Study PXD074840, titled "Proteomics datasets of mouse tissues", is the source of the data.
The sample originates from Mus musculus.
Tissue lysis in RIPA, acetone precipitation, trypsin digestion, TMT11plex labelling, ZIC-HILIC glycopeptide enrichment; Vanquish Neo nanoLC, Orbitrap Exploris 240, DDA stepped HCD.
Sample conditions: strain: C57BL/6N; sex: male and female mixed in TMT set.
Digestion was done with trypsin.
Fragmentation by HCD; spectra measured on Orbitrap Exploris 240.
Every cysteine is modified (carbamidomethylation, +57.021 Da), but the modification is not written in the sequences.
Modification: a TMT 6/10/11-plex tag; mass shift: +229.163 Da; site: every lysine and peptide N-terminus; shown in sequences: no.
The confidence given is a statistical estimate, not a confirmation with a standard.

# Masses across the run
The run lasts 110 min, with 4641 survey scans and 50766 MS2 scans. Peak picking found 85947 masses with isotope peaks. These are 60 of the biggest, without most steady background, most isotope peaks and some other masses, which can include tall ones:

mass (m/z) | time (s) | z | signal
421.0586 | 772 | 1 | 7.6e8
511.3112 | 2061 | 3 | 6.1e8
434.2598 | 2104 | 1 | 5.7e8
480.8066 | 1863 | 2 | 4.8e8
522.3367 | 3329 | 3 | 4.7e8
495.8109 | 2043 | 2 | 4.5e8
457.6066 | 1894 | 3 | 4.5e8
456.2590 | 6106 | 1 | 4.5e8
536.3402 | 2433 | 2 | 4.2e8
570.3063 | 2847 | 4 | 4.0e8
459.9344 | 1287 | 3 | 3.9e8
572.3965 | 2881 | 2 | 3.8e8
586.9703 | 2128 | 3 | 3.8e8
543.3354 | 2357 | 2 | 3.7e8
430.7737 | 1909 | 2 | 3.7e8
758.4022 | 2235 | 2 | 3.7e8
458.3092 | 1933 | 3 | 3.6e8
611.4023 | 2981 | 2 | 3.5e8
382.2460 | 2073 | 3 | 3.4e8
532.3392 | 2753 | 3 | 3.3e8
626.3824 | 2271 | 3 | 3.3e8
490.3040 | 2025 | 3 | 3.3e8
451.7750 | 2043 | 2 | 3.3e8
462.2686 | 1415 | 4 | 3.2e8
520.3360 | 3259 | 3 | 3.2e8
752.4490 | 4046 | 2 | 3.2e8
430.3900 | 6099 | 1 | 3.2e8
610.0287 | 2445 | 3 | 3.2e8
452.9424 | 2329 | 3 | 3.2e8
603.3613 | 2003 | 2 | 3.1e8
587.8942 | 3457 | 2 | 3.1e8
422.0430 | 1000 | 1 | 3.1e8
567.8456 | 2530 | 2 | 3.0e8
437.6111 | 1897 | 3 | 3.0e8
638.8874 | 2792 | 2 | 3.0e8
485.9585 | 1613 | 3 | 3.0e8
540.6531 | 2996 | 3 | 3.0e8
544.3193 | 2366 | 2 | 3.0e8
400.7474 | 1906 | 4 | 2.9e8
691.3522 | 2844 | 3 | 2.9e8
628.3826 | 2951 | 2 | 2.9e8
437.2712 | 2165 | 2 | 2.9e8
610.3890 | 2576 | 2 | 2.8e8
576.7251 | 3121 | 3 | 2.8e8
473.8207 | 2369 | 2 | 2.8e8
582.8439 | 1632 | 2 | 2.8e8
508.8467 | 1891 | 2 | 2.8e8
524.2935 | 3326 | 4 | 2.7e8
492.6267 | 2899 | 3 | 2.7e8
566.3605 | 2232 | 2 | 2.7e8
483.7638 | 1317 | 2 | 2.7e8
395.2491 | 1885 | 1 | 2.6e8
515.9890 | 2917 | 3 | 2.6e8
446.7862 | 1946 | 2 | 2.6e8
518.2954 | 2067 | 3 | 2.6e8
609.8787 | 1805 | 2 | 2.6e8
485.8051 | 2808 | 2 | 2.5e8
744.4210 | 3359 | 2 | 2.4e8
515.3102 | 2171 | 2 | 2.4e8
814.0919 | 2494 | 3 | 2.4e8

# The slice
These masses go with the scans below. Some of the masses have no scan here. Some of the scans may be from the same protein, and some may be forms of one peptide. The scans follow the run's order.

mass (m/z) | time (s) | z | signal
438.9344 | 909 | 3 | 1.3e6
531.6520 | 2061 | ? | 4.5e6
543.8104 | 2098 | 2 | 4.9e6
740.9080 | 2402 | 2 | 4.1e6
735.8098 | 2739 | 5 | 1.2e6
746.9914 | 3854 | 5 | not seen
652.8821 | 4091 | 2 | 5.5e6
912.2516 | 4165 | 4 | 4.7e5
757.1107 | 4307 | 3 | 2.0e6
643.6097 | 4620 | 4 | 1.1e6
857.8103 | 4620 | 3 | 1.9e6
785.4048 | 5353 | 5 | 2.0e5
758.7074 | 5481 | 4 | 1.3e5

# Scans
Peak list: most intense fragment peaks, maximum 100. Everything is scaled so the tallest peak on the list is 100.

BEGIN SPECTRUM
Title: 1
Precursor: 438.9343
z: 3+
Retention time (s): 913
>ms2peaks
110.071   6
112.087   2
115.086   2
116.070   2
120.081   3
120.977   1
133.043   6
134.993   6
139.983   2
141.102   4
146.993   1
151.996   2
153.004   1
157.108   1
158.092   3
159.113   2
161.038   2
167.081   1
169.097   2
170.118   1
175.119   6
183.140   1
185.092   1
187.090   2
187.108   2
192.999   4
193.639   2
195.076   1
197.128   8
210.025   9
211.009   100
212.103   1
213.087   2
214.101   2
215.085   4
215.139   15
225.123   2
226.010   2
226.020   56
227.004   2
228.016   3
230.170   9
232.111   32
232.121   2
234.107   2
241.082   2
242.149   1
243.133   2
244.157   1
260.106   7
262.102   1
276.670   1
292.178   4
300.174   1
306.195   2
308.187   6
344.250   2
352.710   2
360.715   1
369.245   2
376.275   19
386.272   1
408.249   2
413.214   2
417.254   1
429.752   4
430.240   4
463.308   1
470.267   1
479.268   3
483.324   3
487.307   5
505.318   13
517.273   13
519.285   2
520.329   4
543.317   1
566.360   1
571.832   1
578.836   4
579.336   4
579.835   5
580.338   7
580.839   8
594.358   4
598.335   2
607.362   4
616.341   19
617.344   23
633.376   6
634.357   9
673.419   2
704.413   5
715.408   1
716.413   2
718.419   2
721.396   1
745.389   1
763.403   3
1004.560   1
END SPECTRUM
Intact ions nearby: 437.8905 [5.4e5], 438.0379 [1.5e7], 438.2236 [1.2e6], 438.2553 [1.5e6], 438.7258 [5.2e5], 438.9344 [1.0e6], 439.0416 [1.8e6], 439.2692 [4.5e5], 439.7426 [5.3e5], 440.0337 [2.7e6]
Sequence: RPQPSGSK (highly likely, 90%)
Source protein: Lon protease homolog, mitochondrial (Lonp1, Q8CGK3)
Marked peaks: 112.087 -> imm. R-17, 193.639 -> b1^2+, 230.170 -> whole tag, 306.195 -> b3^2+, 352.710 -> y5^2+, 376.275 -> y1, 386.272 -> b1, 463.308 -> y2, 470.267 -> b7^2+, 483.324 -> b2, 520.329 -> y3, 594.358 -> b3-17, 607.362 -> y4, 704.413 -> y5

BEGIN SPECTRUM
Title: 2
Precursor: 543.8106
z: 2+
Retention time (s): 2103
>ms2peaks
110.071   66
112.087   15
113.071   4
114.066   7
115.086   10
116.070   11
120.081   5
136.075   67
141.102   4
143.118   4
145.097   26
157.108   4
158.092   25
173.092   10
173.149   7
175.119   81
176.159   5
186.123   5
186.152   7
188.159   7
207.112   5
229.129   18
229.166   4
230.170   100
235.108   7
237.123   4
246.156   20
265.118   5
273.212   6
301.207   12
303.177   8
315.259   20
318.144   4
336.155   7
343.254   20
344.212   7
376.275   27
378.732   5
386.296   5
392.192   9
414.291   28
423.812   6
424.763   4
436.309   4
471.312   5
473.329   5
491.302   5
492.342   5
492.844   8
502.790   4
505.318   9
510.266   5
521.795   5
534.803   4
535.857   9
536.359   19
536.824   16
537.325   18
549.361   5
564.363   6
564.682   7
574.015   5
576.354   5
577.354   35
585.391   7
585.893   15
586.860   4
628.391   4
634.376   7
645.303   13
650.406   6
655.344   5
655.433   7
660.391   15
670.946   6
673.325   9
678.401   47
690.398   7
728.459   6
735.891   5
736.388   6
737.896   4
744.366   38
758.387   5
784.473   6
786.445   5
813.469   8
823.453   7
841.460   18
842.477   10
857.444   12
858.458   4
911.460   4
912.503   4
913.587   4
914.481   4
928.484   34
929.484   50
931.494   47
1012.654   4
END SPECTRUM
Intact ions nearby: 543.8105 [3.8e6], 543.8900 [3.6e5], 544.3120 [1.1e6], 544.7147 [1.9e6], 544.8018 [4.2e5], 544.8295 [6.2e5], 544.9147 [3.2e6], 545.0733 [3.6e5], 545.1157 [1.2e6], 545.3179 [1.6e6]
Sequence: IAYTYAR (almost certain, 99%)
Source protein: Lon protease homolog, mitochondrial (Lonp1, Q8CGK3)
Marked peaks: 112.087 -> imm. R-17, 136.075 -> imm. Y, 157.108 -> y1-18, 158.092 -> y1-17, 175.119 -> y1, 229.129 -> y2-17, 230.170 -> whole tag, 246.156 -> y2, 315.259 -> a1, 318.144 -> int(AYT-18), 336.155 -> int(AYT), 343.254 -> b1, 386.296 -> a2, 392.192 -> y3-17, 414.291 -> b2, 510.266 -> y4, 534.803 -> precursor-18^2+, 549.361 -> a3, 577.354 -> b3, 650.406 -> a4, 660.391 -> b4-18, 673.325 -> y5, 678.401 -> b4, 744.366 -> y6, 813.469 -> a5, 823.453 -> b5-18, 841.460 -> b5, 912.503 -> b6

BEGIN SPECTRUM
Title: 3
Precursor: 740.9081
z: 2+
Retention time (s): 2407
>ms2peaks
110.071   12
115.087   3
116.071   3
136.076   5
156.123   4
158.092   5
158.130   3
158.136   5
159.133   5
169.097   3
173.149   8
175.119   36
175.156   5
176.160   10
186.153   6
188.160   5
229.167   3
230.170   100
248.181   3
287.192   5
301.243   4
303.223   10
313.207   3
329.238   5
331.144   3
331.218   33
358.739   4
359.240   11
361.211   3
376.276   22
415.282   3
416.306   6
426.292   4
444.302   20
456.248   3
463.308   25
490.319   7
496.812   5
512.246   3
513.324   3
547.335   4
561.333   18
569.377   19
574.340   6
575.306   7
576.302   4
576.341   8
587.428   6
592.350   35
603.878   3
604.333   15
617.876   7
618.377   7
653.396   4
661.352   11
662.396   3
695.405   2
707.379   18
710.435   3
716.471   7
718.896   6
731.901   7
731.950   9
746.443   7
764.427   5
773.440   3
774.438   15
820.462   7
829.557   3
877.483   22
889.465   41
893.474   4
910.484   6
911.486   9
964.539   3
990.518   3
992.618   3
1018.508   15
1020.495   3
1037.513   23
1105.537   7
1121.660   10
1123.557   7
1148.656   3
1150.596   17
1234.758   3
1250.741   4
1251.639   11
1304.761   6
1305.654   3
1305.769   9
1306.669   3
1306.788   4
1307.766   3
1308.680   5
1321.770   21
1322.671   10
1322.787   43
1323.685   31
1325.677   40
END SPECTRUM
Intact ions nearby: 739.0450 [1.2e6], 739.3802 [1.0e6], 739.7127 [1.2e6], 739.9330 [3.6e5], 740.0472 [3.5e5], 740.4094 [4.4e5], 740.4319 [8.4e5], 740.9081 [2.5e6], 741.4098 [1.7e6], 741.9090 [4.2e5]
Sequence: TLCGLDESK (almost certain, 99%)
Source protein: Lon protease homolog, mitochondrial (Lonp1, Q8CGK3)
Marked peaks: 230.170 -> whole tag, 303.223 -> a1, 331.144 -> int(LCG), 331.218 -> b1, 376.276 -> y1, 416.306 -> a2, 426.292 -> b2-18, 444.302 -> b2, 463.308 -> y2, 574.340 -> y3-18, 576.341 -> a3, 592.350 -> y3, 604.333 -> b3, 661.352 -> b4, 707.379 -> y4, 731.901 -> precursor-18^2+, 746.443 -> a5, 774.438 -> b5, 820.462 -> y5, 877.483 -> y6, 889.465 -> b6, 990.518 -> a7, 1018.508 -> b7, 1020.495 -> y7-17, 1037.513 -> y7, 1105.537 -> b8, 1150.596 -> y8
Likely also present: KEIYELAR/2 at m/z 740.45, with 175.119 -> y1, 359.240 -> y3, 716.471 -> b2, 764.427 -> y6, 829.557 -> b3, 893.474 -> y7, 992.618 -> b4, 1121.660 -> b5

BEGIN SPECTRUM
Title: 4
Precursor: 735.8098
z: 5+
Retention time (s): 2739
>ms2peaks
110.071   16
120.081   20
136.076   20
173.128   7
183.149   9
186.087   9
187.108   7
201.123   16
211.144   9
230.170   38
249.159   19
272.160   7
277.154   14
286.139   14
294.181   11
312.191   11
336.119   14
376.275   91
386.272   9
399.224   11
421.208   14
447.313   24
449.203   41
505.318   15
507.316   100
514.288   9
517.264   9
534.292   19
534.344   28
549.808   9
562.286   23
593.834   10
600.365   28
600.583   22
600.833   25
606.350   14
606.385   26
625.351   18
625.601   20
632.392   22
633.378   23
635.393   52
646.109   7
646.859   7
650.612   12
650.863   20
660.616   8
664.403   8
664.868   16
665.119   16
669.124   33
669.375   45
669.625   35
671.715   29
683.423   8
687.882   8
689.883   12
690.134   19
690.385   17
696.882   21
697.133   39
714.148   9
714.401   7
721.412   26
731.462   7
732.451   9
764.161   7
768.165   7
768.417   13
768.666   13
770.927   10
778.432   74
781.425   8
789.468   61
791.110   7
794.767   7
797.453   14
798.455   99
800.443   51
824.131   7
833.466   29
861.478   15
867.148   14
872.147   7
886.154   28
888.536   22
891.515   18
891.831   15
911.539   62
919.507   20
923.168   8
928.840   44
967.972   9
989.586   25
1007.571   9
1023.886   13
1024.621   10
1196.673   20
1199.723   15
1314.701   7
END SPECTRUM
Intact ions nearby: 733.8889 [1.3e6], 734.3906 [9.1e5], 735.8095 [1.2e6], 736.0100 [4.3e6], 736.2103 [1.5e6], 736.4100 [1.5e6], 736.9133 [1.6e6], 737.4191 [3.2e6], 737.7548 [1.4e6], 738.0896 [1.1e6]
Sequence: RPQPSGSKEDKDGSLEVTGQLGDVMK (almost certain, 99%)
Source protein: Lon protease homolog, mitochondrial (Lonp1, Q8CGK3)
Marked peaks: 230.170 -> whole tag, 286.139 -> int(LGD), 376.275 -> y1, 386.272 -> b1, 507.316 -> y2, 514.288 -> b10^3+, 606.385 -> y3, 633.378 -> b11^3+, 671.715 -> b12^3+, 721.412 -> y4, 770.927 -> b10^2+, 778.432 -> y5, 800.443 -> b16^3+, 833.466 -> b17^3+, 867.148 -> b18^3+, 886.154 -> b19^3+, 891.515 -> y6, 919.507 -> precursor^4+, 928.840 -> b20^3+, 1023.886 -> b23^3+

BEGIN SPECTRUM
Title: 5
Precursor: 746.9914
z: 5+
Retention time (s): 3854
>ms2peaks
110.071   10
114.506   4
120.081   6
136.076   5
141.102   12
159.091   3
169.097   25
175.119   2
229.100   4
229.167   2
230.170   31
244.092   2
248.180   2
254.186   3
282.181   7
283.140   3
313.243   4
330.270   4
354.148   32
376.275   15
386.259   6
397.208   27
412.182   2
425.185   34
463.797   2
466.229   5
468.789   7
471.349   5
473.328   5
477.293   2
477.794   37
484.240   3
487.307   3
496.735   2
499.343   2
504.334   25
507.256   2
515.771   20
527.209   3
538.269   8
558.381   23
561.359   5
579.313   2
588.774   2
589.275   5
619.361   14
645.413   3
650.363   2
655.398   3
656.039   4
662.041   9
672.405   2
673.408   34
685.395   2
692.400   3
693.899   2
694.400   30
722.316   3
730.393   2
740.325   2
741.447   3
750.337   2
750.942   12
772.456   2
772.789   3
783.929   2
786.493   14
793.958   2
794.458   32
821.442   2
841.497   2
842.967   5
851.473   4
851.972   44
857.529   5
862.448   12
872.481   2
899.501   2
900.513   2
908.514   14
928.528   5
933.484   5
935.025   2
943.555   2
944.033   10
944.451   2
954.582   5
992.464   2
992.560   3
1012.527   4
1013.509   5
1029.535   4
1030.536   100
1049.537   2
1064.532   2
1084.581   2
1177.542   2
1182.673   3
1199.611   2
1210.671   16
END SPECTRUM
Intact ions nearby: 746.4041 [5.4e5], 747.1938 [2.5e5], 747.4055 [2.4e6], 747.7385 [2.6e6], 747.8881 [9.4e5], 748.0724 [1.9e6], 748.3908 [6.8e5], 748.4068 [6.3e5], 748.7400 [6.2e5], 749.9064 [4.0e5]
Sequence: AFLMEQDPENDFLVTSHIHLHVPEGATPK (highly likely, 90%)
Source protein: Lon protease homolog, mitochondrial (Lonp1, Q8CGK3)
Marked peaks: 110.071 -> imm. H, 120.081 -> imm. F, 230.170 -> whole tag, 376.275 -> y1, 473.328 -> y2, 561.359 -> b3, 645.413 -> y4, 692.400 -> b4, 821.442 -> b5, 928.528 -> y7, 933.484 -> precursor^4+, 1064.532 -> b7

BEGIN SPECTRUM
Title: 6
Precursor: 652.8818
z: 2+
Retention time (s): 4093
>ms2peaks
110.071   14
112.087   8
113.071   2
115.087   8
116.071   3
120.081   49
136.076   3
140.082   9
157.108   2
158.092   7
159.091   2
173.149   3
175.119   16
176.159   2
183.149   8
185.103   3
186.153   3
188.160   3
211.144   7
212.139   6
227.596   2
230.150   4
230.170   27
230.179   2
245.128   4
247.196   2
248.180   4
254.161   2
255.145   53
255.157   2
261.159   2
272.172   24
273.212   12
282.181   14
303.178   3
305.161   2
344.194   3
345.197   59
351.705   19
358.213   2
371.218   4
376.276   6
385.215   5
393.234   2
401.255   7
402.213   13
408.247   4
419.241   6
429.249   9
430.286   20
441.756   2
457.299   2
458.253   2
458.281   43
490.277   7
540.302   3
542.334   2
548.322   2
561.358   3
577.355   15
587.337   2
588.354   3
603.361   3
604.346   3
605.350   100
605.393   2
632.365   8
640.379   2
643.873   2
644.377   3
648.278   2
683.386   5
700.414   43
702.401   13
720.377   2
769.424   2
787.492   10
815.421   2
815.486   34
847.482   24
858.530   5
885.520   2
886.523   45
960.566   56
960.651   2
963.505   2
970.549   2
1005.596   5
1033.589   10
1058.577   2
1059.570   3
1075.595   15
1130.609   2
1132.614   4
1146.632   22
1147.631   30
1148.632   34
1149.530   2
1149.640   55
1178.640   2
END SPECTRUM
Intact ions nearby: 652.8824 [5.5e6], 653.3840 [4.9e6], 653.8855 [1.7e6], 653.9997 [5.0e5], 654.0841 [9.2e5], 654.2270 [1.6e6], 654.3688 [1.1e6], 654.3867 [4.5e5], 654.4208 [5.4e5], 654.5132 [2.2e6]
Sequence: DIFPIAFPR (almost certain, 99%)
Source protein: Lon protease homolog, mitochondrial (Lonp1, Q8CGK3)
Marked peaks: 112.087 -> imm. R-17, 120.081 -> imm. F, 157.108 -> y1-18, 158.092 -> y1-17, 175.119 -> y1, 183.149 -> int(PI-28), 211.144 -> int(PI), 230.170 -> whole tag, 245.128 -> int(FP), 254.161 -> y2-18, 255.145 -> y2-17, 261.159 -> int(IF), 272.172 -> y2, 282.181 -> int(PIA), 345.197 -> b1, 358.213 -> int(IFP), 402.213 -> y3-17, 419.241 -> y3, 429.249 -> int(FPIA), 430.286 -> a2, 458.281 -> b2, 490.277 -> y4, 577.355 -> a3, 587.337 -> b3-18, 603.361 -> y5, 605.350 -> b3, 643.873 -> precursor-18^2+, 644.377 -> precursor-18^2+ isotope, 683.386 -> y6-17, 700.414 -> y6, 702.401 -> b4, 787.492 -> a5, 815.486 -> b5, 847.482 -> y7, 858.530 -> a6, 886.523 -> b6, 960.566 -> y8, 1005.596 -> a7, 1033.589 -> b7

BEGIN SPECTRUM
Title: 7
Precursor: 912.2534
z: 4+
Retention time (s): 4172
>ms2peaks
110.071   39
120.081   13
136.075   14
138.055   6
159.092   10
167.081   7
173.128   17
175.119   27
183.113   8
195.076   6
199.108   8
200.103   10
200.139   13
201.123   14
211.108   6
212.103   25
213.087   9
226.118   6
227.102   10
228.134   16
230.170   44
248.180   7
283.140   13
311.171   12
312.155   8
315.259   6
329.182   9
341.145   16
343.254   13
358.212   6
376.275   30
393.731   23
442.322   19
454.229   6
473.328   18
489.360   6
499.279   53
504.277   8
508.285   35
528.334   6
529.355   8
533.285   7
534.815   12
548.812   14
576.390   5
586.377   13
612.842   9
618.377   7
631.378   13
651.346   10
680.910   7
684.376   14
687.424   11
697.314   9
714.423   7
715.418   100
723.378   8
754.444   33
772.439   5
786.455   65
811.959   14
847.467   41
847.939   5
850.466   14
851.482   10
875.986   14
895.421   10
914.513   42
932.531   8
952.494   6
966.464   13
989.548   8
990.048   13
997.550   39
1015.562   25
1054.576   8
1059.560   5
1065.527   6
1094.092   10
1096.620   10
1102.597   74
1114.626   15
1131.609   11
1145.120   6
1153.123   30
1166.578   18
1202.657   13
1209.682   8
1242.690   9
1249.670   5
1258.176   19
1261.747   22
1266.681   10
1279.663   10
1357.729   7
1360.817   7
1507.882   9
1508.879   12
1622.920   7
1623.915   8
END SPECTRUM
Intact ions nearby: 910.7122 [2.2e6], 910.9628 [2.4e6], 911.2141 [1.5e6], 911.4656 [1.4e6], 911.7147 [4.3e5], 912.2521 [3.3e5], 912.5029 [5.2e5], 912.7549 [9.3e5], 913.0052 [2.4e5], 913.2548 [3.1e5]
Sequence: IVSGEAQTVQVTPENLQDFVGKPVFTVER (almost certain, 99%)
Source protein: Lon protease homolog, mitochondrial (Lonp1, Q8CGK3)
Marked peaks: 120.081 -> imm. F, 173.128 -> int(TV-28), 175.119 -> y1, 183.113 -> int(TV-18), 199.108 -> int(TP), 200.103 -> int(AQ), 200.139 -> int(VQ-28), 201.123 -> int(TV), 227.102 -> int(PE), 228.134 -> int(VQ), 230.170 -> whole tag, 311.171 -> int(QTV-18), 315.259 -> a1, 329.182 -> int(QTV), 341.145 -> int(PEN), 343.254 -> b1, 442.322 -> b2, 454.229 -> int(PENL), 504.277 -> y4, 529.355 -> b3, 586.377 -> b4, 631.378 -> y9^2+, 651.346 -> y5, 680.910 -> y10^2+, 687.424 -> a5, 697.314 -> int(PENLQD), 715.418 -> b5, 754.444 -> y11^2+, 786.455 -> b6, 811.959 -> y12^2+, 847.467 -> y7, 875.986 -> y13^2+, 914.513 -> b7, 932.531 -> y14^2+, 989.548 -> y15^2+, 990.048 -> y15^2+ isotope, 997.550 -> b8-18, 1015.562 -> b8, 1094.092 -> y17-17^2+, 1096.620 -> b9-18, 1102.597 -> y17^2+, 1114.626 -> b9, 1153.123 -> y18^2+, 1202.657 -> y19^2+, 1242.690 -> b10, 1258.176 -> y20-17^2+, 1261.747 -> y9, 1266.681 -> y20^2+, 1357.729 -> y22-18^2+, 1360.817 -> y10, 1507.882 -> y11, 1508.879 -> y11 isotope, 1622.920 -> y12, 1623.915 -> y12 isotope

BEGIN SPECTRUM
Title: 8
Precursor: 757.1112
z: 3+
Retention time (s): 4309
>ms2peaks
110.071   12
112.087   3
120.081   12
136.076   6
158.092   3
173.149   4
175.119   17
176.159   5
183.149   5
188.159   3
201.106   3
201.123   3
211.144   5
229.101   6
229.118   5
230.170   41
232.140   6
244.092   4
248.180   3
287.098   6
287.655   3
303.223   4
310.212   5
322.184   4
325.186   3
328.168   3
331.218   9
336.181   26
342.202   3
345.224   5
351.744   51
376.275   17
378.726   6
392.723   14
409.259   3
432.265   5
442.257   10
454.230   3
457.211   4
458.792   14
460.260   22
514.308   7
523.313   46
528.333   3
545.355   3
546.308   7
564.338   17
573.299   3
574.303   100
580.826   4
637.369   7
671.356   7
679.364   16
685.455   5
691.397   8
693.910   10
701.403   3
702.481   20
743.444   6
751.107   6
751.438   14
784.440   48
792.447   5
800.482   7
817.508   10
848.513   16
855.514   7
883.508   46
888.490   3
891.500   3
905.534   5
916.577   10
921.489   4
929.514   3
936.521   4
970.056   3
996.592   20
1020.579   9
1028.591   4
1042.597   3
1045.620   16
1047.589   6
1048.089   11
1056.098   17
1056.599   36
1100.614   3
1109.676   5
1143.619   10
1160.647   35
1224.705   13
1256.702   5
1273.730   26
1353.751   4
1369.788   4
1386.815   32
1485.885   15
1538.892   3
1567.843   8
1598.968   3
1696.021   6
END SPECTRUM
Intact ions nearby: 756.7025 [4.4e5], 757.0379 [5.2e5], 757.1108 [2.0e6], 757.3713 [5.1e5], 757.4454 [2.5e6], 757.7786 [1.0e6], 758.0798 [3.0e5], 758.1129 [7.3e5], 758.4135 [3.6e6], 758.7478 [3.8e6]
Sequence: TENPLVLIDEVDKIGR (almost certain, 99%)
Source protein: Lon protease homolog, mitochondrial (Lonp1, Q8CGK3)
Marked peaks: 112.087 -> imm. R-17, 158.092 -> y1-17, 175.119 -> y1, 183.149 -> int(PL-28), 201.123 -> int(ID-28), 211.144 -> int(PL), 229.118 -> int(ID), 230.170 -> whole tag, 232.140 -> y2, 244.092 -> int(EN), 303.223 -> a1, 310.212 -> int(PLV), 325.186 -> int(NPL), 331.218 -> b1, 342.202 -> int(LID), 345.224 -> y3, 351.744 -> y4^2+, 409.259 -> y5^2+, 432.265 -> a2, 454.230 -> int(ENPL), 458.792 -> y6^2+, 460.260 -> b2, 514.308 -> y7-18^2+, 523.313 -> y7^2+, 546.308 -> a3, 574.303 -> b3, 580.826 -> y8^2+, 637.369 -> y9^2+, 671.356 -> b4, 685.455 -> y4-17, 693.910 -> y10^2+, 701.403 -> int(EVDK), 702.481 -> y4, 743.444 -> y11^2+, 751.107 -> precursor-18^3+, 751.438 -> precursor-17^3+, 784.440 -> b5, 800.482 -> y5-17, 817.508 -> y5, 848.513 -> y13^2+, 855.514 -> a6, 883.508 -> b6, 905.534 -> y14^2+, 916.577 -> y6, 970.056 -> y15^2+, 996.592 -> b7, 1028.591 -> y7-17, 1045.620 -> y7, 1109.676 -> b8, 1143.619 -> y8-17, 1160.647 -> y8, 1224.705 -> b9, 1256.702 -> y9-17, 1273.730 -> y9, 1353.751 -> b10, 1369.788 -> y10-17, 1386.815 -> y10, 1485.885 -> y11, 1567.843 -> b12, 1598.968 -> y12, 1696.021 -> y13

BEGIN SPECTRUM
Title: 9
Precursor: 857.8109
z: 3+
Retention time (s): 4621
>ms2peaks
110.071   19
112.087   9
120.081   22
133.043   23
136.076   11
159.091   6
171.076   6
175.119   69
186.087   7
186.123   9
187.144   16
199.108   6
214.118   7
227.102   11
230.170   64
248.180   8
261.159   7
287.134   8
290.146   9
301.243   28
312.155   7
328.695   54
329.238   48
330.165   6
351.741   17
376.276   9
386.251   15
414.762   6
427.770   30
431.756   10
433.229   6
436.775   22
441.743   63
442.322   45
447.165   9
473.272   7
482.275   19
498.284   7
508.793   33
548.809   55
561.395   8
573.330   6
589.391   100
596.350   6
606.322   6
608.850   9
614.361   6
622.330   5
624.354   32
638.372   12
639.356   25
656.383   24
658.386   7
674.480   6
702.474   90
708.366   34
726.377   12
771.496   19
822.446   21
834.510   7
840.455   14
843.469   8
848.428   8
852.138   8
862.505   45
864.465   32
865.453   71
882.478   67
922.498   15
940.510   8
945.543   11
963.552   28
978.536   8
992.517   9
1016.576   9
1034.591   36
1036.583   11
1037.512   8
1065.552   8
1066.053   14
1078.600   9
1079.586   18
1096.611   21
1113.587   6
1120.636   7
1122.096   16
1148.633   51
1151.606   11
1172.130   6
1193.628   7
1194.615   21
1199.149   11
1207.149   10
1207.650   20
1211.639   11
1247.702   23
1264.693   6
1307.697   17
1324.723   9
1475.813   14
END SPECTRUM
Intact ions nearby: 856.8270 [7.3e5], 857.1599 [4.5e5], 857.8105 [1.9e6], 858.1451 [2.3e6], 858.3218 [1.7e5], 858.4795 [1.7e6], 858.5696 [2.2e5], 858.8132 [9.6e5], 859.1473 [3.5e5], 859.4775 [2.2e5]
Sequence: VLFICTANVIDTIPEPLRDR (almost certain, 99%)
Source protein: Lon protease homolog, mitochondrial (Lonp1, Q8CGK3)
Marked peaks: 112.087 -> imm. R-17, 120.081 -> imm. F, 133.043 -> imm. C(cam), 175.119 -> y1, 186.087 -> int(AN), 186.123 -> int(NV-28), 199.108 -> int(PE-28), 214.118 -> int(NV), 227.102 -> int(PE), 230.170 -> whole tag, 261.159 -> int(LF), 287.134 -> int(TAN), 290.146 -> y2, 301.243 -> a1, 312.155 -> int(IDT-18), 328.695 -> y5^2+, 329.238 -> b1, 330.165 -> int(IDT), 433.229 -> y7-17^2+, 441.743 -> y7^2+, 442.322 -> b2, 447.165 -> int(CTAN), 482.275 -> int(PLRD), 498.284 -> y8^2+, 548.809 -> y9^2+, 561.395 -> a3, 589.391 -> b3, 606.322 -> y10^2+, 638.372 -> y5-18, 639.356 -> y5-17, 656.383 -> y5, 674.480 -> a4, 702.474 -> b4, 708.366 -> int(PEPLRD), 834.510 -> a5, 852.138 -> precursor-17^3+, 862.505 -> b5, 864.465 -> y7-18, 865.453 -> y7-17, 882.478 -> y7, 945.543 -> b6-18, 963.552 -> b6, 978.536 -> y8-17, 1016.576 -> b7-18, 1034.591 -> b7, 1065.552 -> y18^2+, 1066.053 -> y18^2+ isotope, 1078.600 -> y9-18, 1079.586 -> y9-17, 1096.611 -> y9, 1113.587 -> y19-17^2+, 1120.636 -> a8, 1122.096 -> y19^2+, 1148.633 -> b8, 1193.628 -> y10-18, 1194.615 -> y10-17, 1199.149 -> b19^2+, 1211.639 -> y10, 1247.702 -> b9, 1307.697 -> y11-17, 1324.723 -> y11, 1475.813 -> b11

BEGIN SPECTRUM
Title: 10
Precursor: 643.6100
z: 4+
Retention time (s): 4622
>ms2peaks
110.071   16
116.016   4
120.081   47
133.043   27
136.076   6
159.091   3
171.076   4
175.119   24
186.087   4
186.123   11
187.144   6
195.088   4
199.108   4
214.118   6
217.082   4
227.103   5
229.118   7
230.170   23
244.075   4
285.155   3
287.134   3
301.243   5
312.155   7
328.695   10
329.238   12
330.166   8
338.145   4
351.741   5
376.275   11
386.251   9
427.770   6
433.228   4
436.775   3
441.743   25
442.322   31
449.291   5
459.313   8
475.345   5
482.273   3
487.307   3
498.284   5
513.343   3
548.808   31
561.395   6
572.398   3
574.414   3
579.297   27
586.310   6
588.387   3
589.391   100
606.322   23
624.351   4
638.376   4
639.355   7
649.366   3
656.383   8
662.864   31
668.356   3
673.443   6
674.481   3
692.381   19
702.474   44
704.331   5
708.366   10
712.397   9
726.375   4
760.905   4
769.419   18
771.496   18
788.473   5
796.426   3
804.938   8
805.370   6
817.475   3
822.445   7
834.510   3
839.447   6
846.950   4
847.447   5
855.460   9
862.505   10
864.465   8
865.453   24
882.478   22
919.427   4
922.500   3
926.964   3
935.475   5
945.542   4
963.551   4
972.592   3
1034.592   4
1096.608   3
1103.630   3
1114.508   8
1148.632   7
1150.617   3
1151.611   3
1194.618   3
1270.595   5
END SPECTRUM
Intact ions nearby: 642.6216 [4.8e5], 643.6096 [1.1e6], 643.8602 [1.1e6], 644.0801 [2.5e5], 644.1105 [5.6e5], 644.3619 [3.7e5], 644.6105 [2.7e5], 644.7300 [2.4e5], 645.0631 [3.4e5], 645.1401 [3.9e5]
Same neutral mass as scan 9, at another charge and at about the same time. Recurring here: that scan's y5, y5^2+, y7, y7^2+, y8^2+, y9, y9^2+ and y10^2+.
Sequence: VLFICTANVIDTIPEPLRDR (almost certain, 99%)
Source protein: Lon protease homolog, mitochondrial (Lonp1, Q8CGK3)
Marked peaks: 120.081 -> imm. F, 133.043 -> imm. C(cam), 175.119 -> y1, 186.087 -> int(AN), 186.123 -> int(NV-28), 199.108 -> int(PE-28), 214.118 -> int(NV), 217.082 -> int(DT), 227.103 -> int(PE), 229.118 -> int(ID), 230.170 -> whole tag, 285.155 -> int(ANV), 287.134 -> int(TAN), 301.243 -> a1, 312.155 -> int(IDT-18), 328.695 -> y5^2+, 329.238 -> b1, 330.166 -> int(IDT), 433.228 -> y7-17^2+, 441.743 -> y7^2+, 442.322 -> b2, 482.273 -> int(PLRD), 498.284 -> y8^2+, 548.808 -> y9^2+, 561.395 -> a3, 589.391 -> b3, 606.322 -> y10^2+, 638.376 -> y5-18, 639.355 -> precursor-17^4+, 656.383 -> y5, 662.864 -> y11^2+, 674.481 -> a4, 702.474 -> b4, 708.366 -> int(PEPLRD), 712.397 -> y12^2+, 760.905 -> y13-17^2+, 769.419 -> y13^2+, 796.426 -> y14-17^2+, 804.938 -> y14^2+, 834.510 -> a5, 846.950 -> y15-17^2+, 847.447 -> y15-17^2+ isotope, 855.460 -> y15^2+, 862.505 -> b5, 864.465 -> y7-18, 865.453 -> y7-17, 882.478 -> y7, 926.964 -> y16-17^2+, 935.475 -> y16^2+, 945.542 -> b6-18, 963.551 -> b6, 1034.592 -> b7, 1096.608 -> y9, 1148.632 -> b8, 1194.618 -> y10-17

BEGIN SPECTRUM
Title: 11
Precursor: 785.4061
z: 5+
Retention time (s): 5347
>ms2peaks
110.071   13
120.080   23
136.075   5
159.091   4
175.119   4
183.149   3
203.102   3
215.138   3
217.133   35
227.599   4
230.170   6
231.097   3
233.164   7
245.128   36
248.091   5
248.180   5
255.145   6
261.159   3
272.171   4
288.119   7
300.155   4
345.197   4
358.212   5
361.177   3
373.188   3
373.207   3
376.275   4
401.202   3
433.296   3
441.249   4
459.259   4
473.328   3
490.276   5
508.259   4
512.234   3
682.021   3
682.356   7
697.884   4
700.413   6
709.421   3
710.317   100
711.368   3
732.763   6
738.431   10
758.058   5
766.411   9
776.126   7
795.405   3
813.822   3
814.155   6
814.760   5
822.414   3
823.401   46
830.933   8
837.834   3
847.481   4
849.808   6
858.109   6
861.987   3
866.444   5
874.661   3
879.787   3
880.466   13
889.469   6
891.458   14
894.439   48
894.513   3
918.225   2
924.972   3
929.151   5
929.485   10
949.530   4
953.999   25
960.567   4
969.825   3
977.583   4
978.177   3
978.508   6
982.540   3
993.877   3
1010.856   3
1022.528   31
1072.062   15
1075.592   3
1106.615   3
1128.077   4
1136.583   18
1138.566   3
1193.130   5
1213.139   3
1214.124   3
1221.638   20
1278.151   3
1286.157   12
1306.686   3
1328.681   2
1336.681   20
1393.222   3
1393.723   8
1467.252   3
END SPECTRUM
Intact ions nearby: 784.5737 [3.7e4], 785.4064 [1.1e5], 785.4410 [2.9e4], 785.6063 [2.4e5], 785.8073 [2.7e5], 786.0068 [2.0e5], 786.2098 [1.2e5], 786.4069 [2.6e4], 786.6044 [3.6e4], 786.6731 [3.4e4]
Relative to scan 6, the neutral mass is about 2618.25 Da heavier. Recurring here: that scan's b1, y1, y2, y4, y6, y7 and y8.
Sequence: DYSDLAPFITEGLEVHFVEHYRDIFPIAFPR (almost certain, 99%)
Source protein: Lon protease homolog, mitochondrial (Lonp1, Q8CGK3)
Marked peaks: 110.071 -> imm. H, 120.080 -> imm. F, 136.075 -> imm. Y, 175.119 -> y1, 203.102 -> int(TE-28), 215.138 -> int(IT), 217.133 -> int(PF-28), 230.170 -> whole tag, 231.097 -> int(TE), 233.164 -> int(FI-28), 245.128 -> int(PF), 255.145 -> y2-17, 261.159 -> int(FI), 272.171 -> y2, 288.119 -> int(TEG), 300.155 -> int(DLA), 345.197 -> b1, 358.212 -> int(PFI), 401.202 -> int(ITEG), 459.259 -> int(PFIT), 490.276 -> y4, 508.259 -> b2, 682.021 -> y16^3+, 682.356 -> y16^3+ isotope, 697.884 -> y11^2+, 700.413 -> y6, 710.317 -> b4, 758.058 -> y18^3+, 766.411 -> y12^2+, 795.405 -> a5, 814.760 -> y20^3+, 822.414 -> y13-17^2+, 823.401 -> b5, 830.933 -> y13^2+, 847.481 -> y7, 866.444 -> a6, 880.466 -> y14^2+, 891.458 -> y22^3+, 894.439 -> b6, 929.151 -> y23^3+, 929.485 -> y23^3+ isotope, 953.999 -> y15^2+, 960.567 -> y8, 978.177 -> y24^3+, 978.508 -> y24^3+ isotope, 1022.528 -> y16^2+, 1072.062 -> y17^2+, 1075.592 -> y9, 1128.077 -> y18-17^2+, 1136.583 -> y18^2+, 1138.566 -> b8, 1193.130 -> y19^2+, 1221.638 -> y20^2+, 1286.157 -> y21^2+, 1336.681 -> y22^2+, 1393.222 -> y23^2+, 1393.723 -> y23^2+ isotope

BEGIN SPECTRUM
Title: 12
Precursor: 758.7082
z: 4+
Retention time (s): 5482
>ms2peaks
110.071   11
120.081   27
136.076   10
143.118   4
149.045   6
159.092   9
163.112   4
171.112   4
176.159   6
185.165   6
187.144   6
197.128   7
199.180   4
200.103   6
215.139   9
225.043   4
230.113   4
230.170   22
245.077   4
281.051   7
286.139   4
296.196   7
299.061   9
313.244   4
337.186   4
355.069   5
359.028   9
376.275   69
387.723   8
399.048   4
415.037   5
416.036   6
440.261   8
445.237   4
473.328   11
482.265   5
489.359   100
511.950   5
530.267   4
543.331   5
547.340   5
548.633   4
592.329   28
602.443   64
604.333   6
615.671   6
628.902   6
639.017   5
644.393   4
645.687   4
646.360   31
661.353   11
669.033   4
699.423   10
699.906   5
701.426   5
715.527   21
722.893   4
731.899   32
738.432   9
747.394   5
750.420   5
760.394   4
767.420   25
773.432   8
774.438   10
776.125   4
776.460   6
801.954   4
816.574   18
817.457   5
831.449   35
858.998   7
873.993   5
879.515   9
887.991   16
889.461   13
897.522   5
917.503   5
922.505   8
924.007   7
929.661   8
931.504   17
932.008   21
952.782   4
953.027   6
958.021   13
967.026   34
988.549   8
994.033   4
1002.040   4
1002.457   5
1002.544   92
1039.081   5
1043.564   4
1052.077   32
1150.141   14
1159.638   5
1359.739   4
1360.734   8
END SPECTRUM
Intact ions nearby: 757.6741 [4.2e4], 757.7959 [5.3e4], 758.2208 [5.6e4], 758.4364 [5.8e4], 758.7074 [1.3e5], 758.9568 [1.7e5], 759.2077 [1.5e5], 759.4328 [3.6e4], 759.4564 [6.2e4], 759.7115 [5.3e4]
Against scan 3, the neutral mass is about 1551.00 Da heavier. Recurring here: scan 3's b3, b4, b5, b6 and y1.
Sequence: TLCGLDESKAQLSAAVLTLLIK (almost certain, 99%)
Source protein: Lon protease homolog, mitochondrial (Lonp1, Q8CGK3)
Marked peaks: 143.118 -> int(GL-28), 171.112 -> int(GL), 187.144 -> int(LT-28), 197.128 -> int(LT-18), 200.103 -> int(AQ), 215.139 -> int(LT), 230.113 -> int(SAA), 230.170 -> whole tag, 245.077 -> int(DE), 286.139 -> int(GLD), 376.275 -> y1, 489.359 -> y2, 602.443 -> y3, 604.333 -> b3, 644.393 -> int(SKAQ), 661.353 -> b4, 715.527 -> y4, 722.893 -> b9-18^2+, 731.899 -> b9^2+, 767.420 -> b10^2+, 774.438 -> b5, 816.574 -> y5, 831.449 -> b11^2+, 887.991 -> b12^2+, 889.461 -> b6, 922.505 -> b13-18^2+, 929.661 -> y6, 931.504 -> b13^2+, 932.008 -> b13^2+ isotope, 958.021 -> b14-18^2+, 967.026 -> b14^2+, 994.033 -> b15-17^2+, 1002.544 -> b15^2+, 1043.564 -> b16-17^2+, 1052.077 -> b16^2+, 1150.141 -> b18-18^2+

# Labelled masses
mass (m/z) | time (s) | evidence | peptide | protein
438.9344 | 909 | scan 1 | RPQPSGSK | Lonp1
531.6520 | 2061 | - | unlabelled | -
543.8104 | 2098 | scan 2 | IAYTYAR | Lonp1
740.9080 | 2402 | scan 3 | TLCGLDESK | Lonp1
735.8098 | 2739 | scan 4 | RPQPSGSKEDKDGSLEVTGQLGDVMK | Lonp1
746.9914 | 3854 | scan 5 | AFLMEQDPENDFLVTSHIHLHVPEGATPK | Lonp1
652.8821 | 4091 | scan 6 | DIFPIAFPR | Lonp1
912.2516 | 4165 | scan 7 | IVSGEAQTVQVTPENLQDFVGKPVFTVER | Lonp1
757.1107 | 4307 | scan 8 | TENPLVLIDEVDKIGR | Lonp1
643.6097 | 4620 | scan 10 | VLFICTANVIDTIPEPLRDR | Lonp1
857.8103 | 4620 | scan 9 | VLFICTANVIDTIPEPLRDR | Lonp1
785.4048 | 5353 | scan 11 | DYSDLAPFITEGLEVHFVEHYRDIFPIAFPR | Lonp1
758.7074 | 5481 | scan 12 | TLCGLDESKAQLSAAVLTLLIK | Lonp1

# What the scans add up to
- Scans 1, 2, 3, 4, 5, 6, 7, 8, 9, 10, 11 and 12: 11 peptides of Lon protease homolog, mitochondrial (Lonp1, Q8CGK3). These scans cover residues 571-586, 622-641, 669-690, 716-744, 775-800, 805-840 and 908-938 of its 949 residues.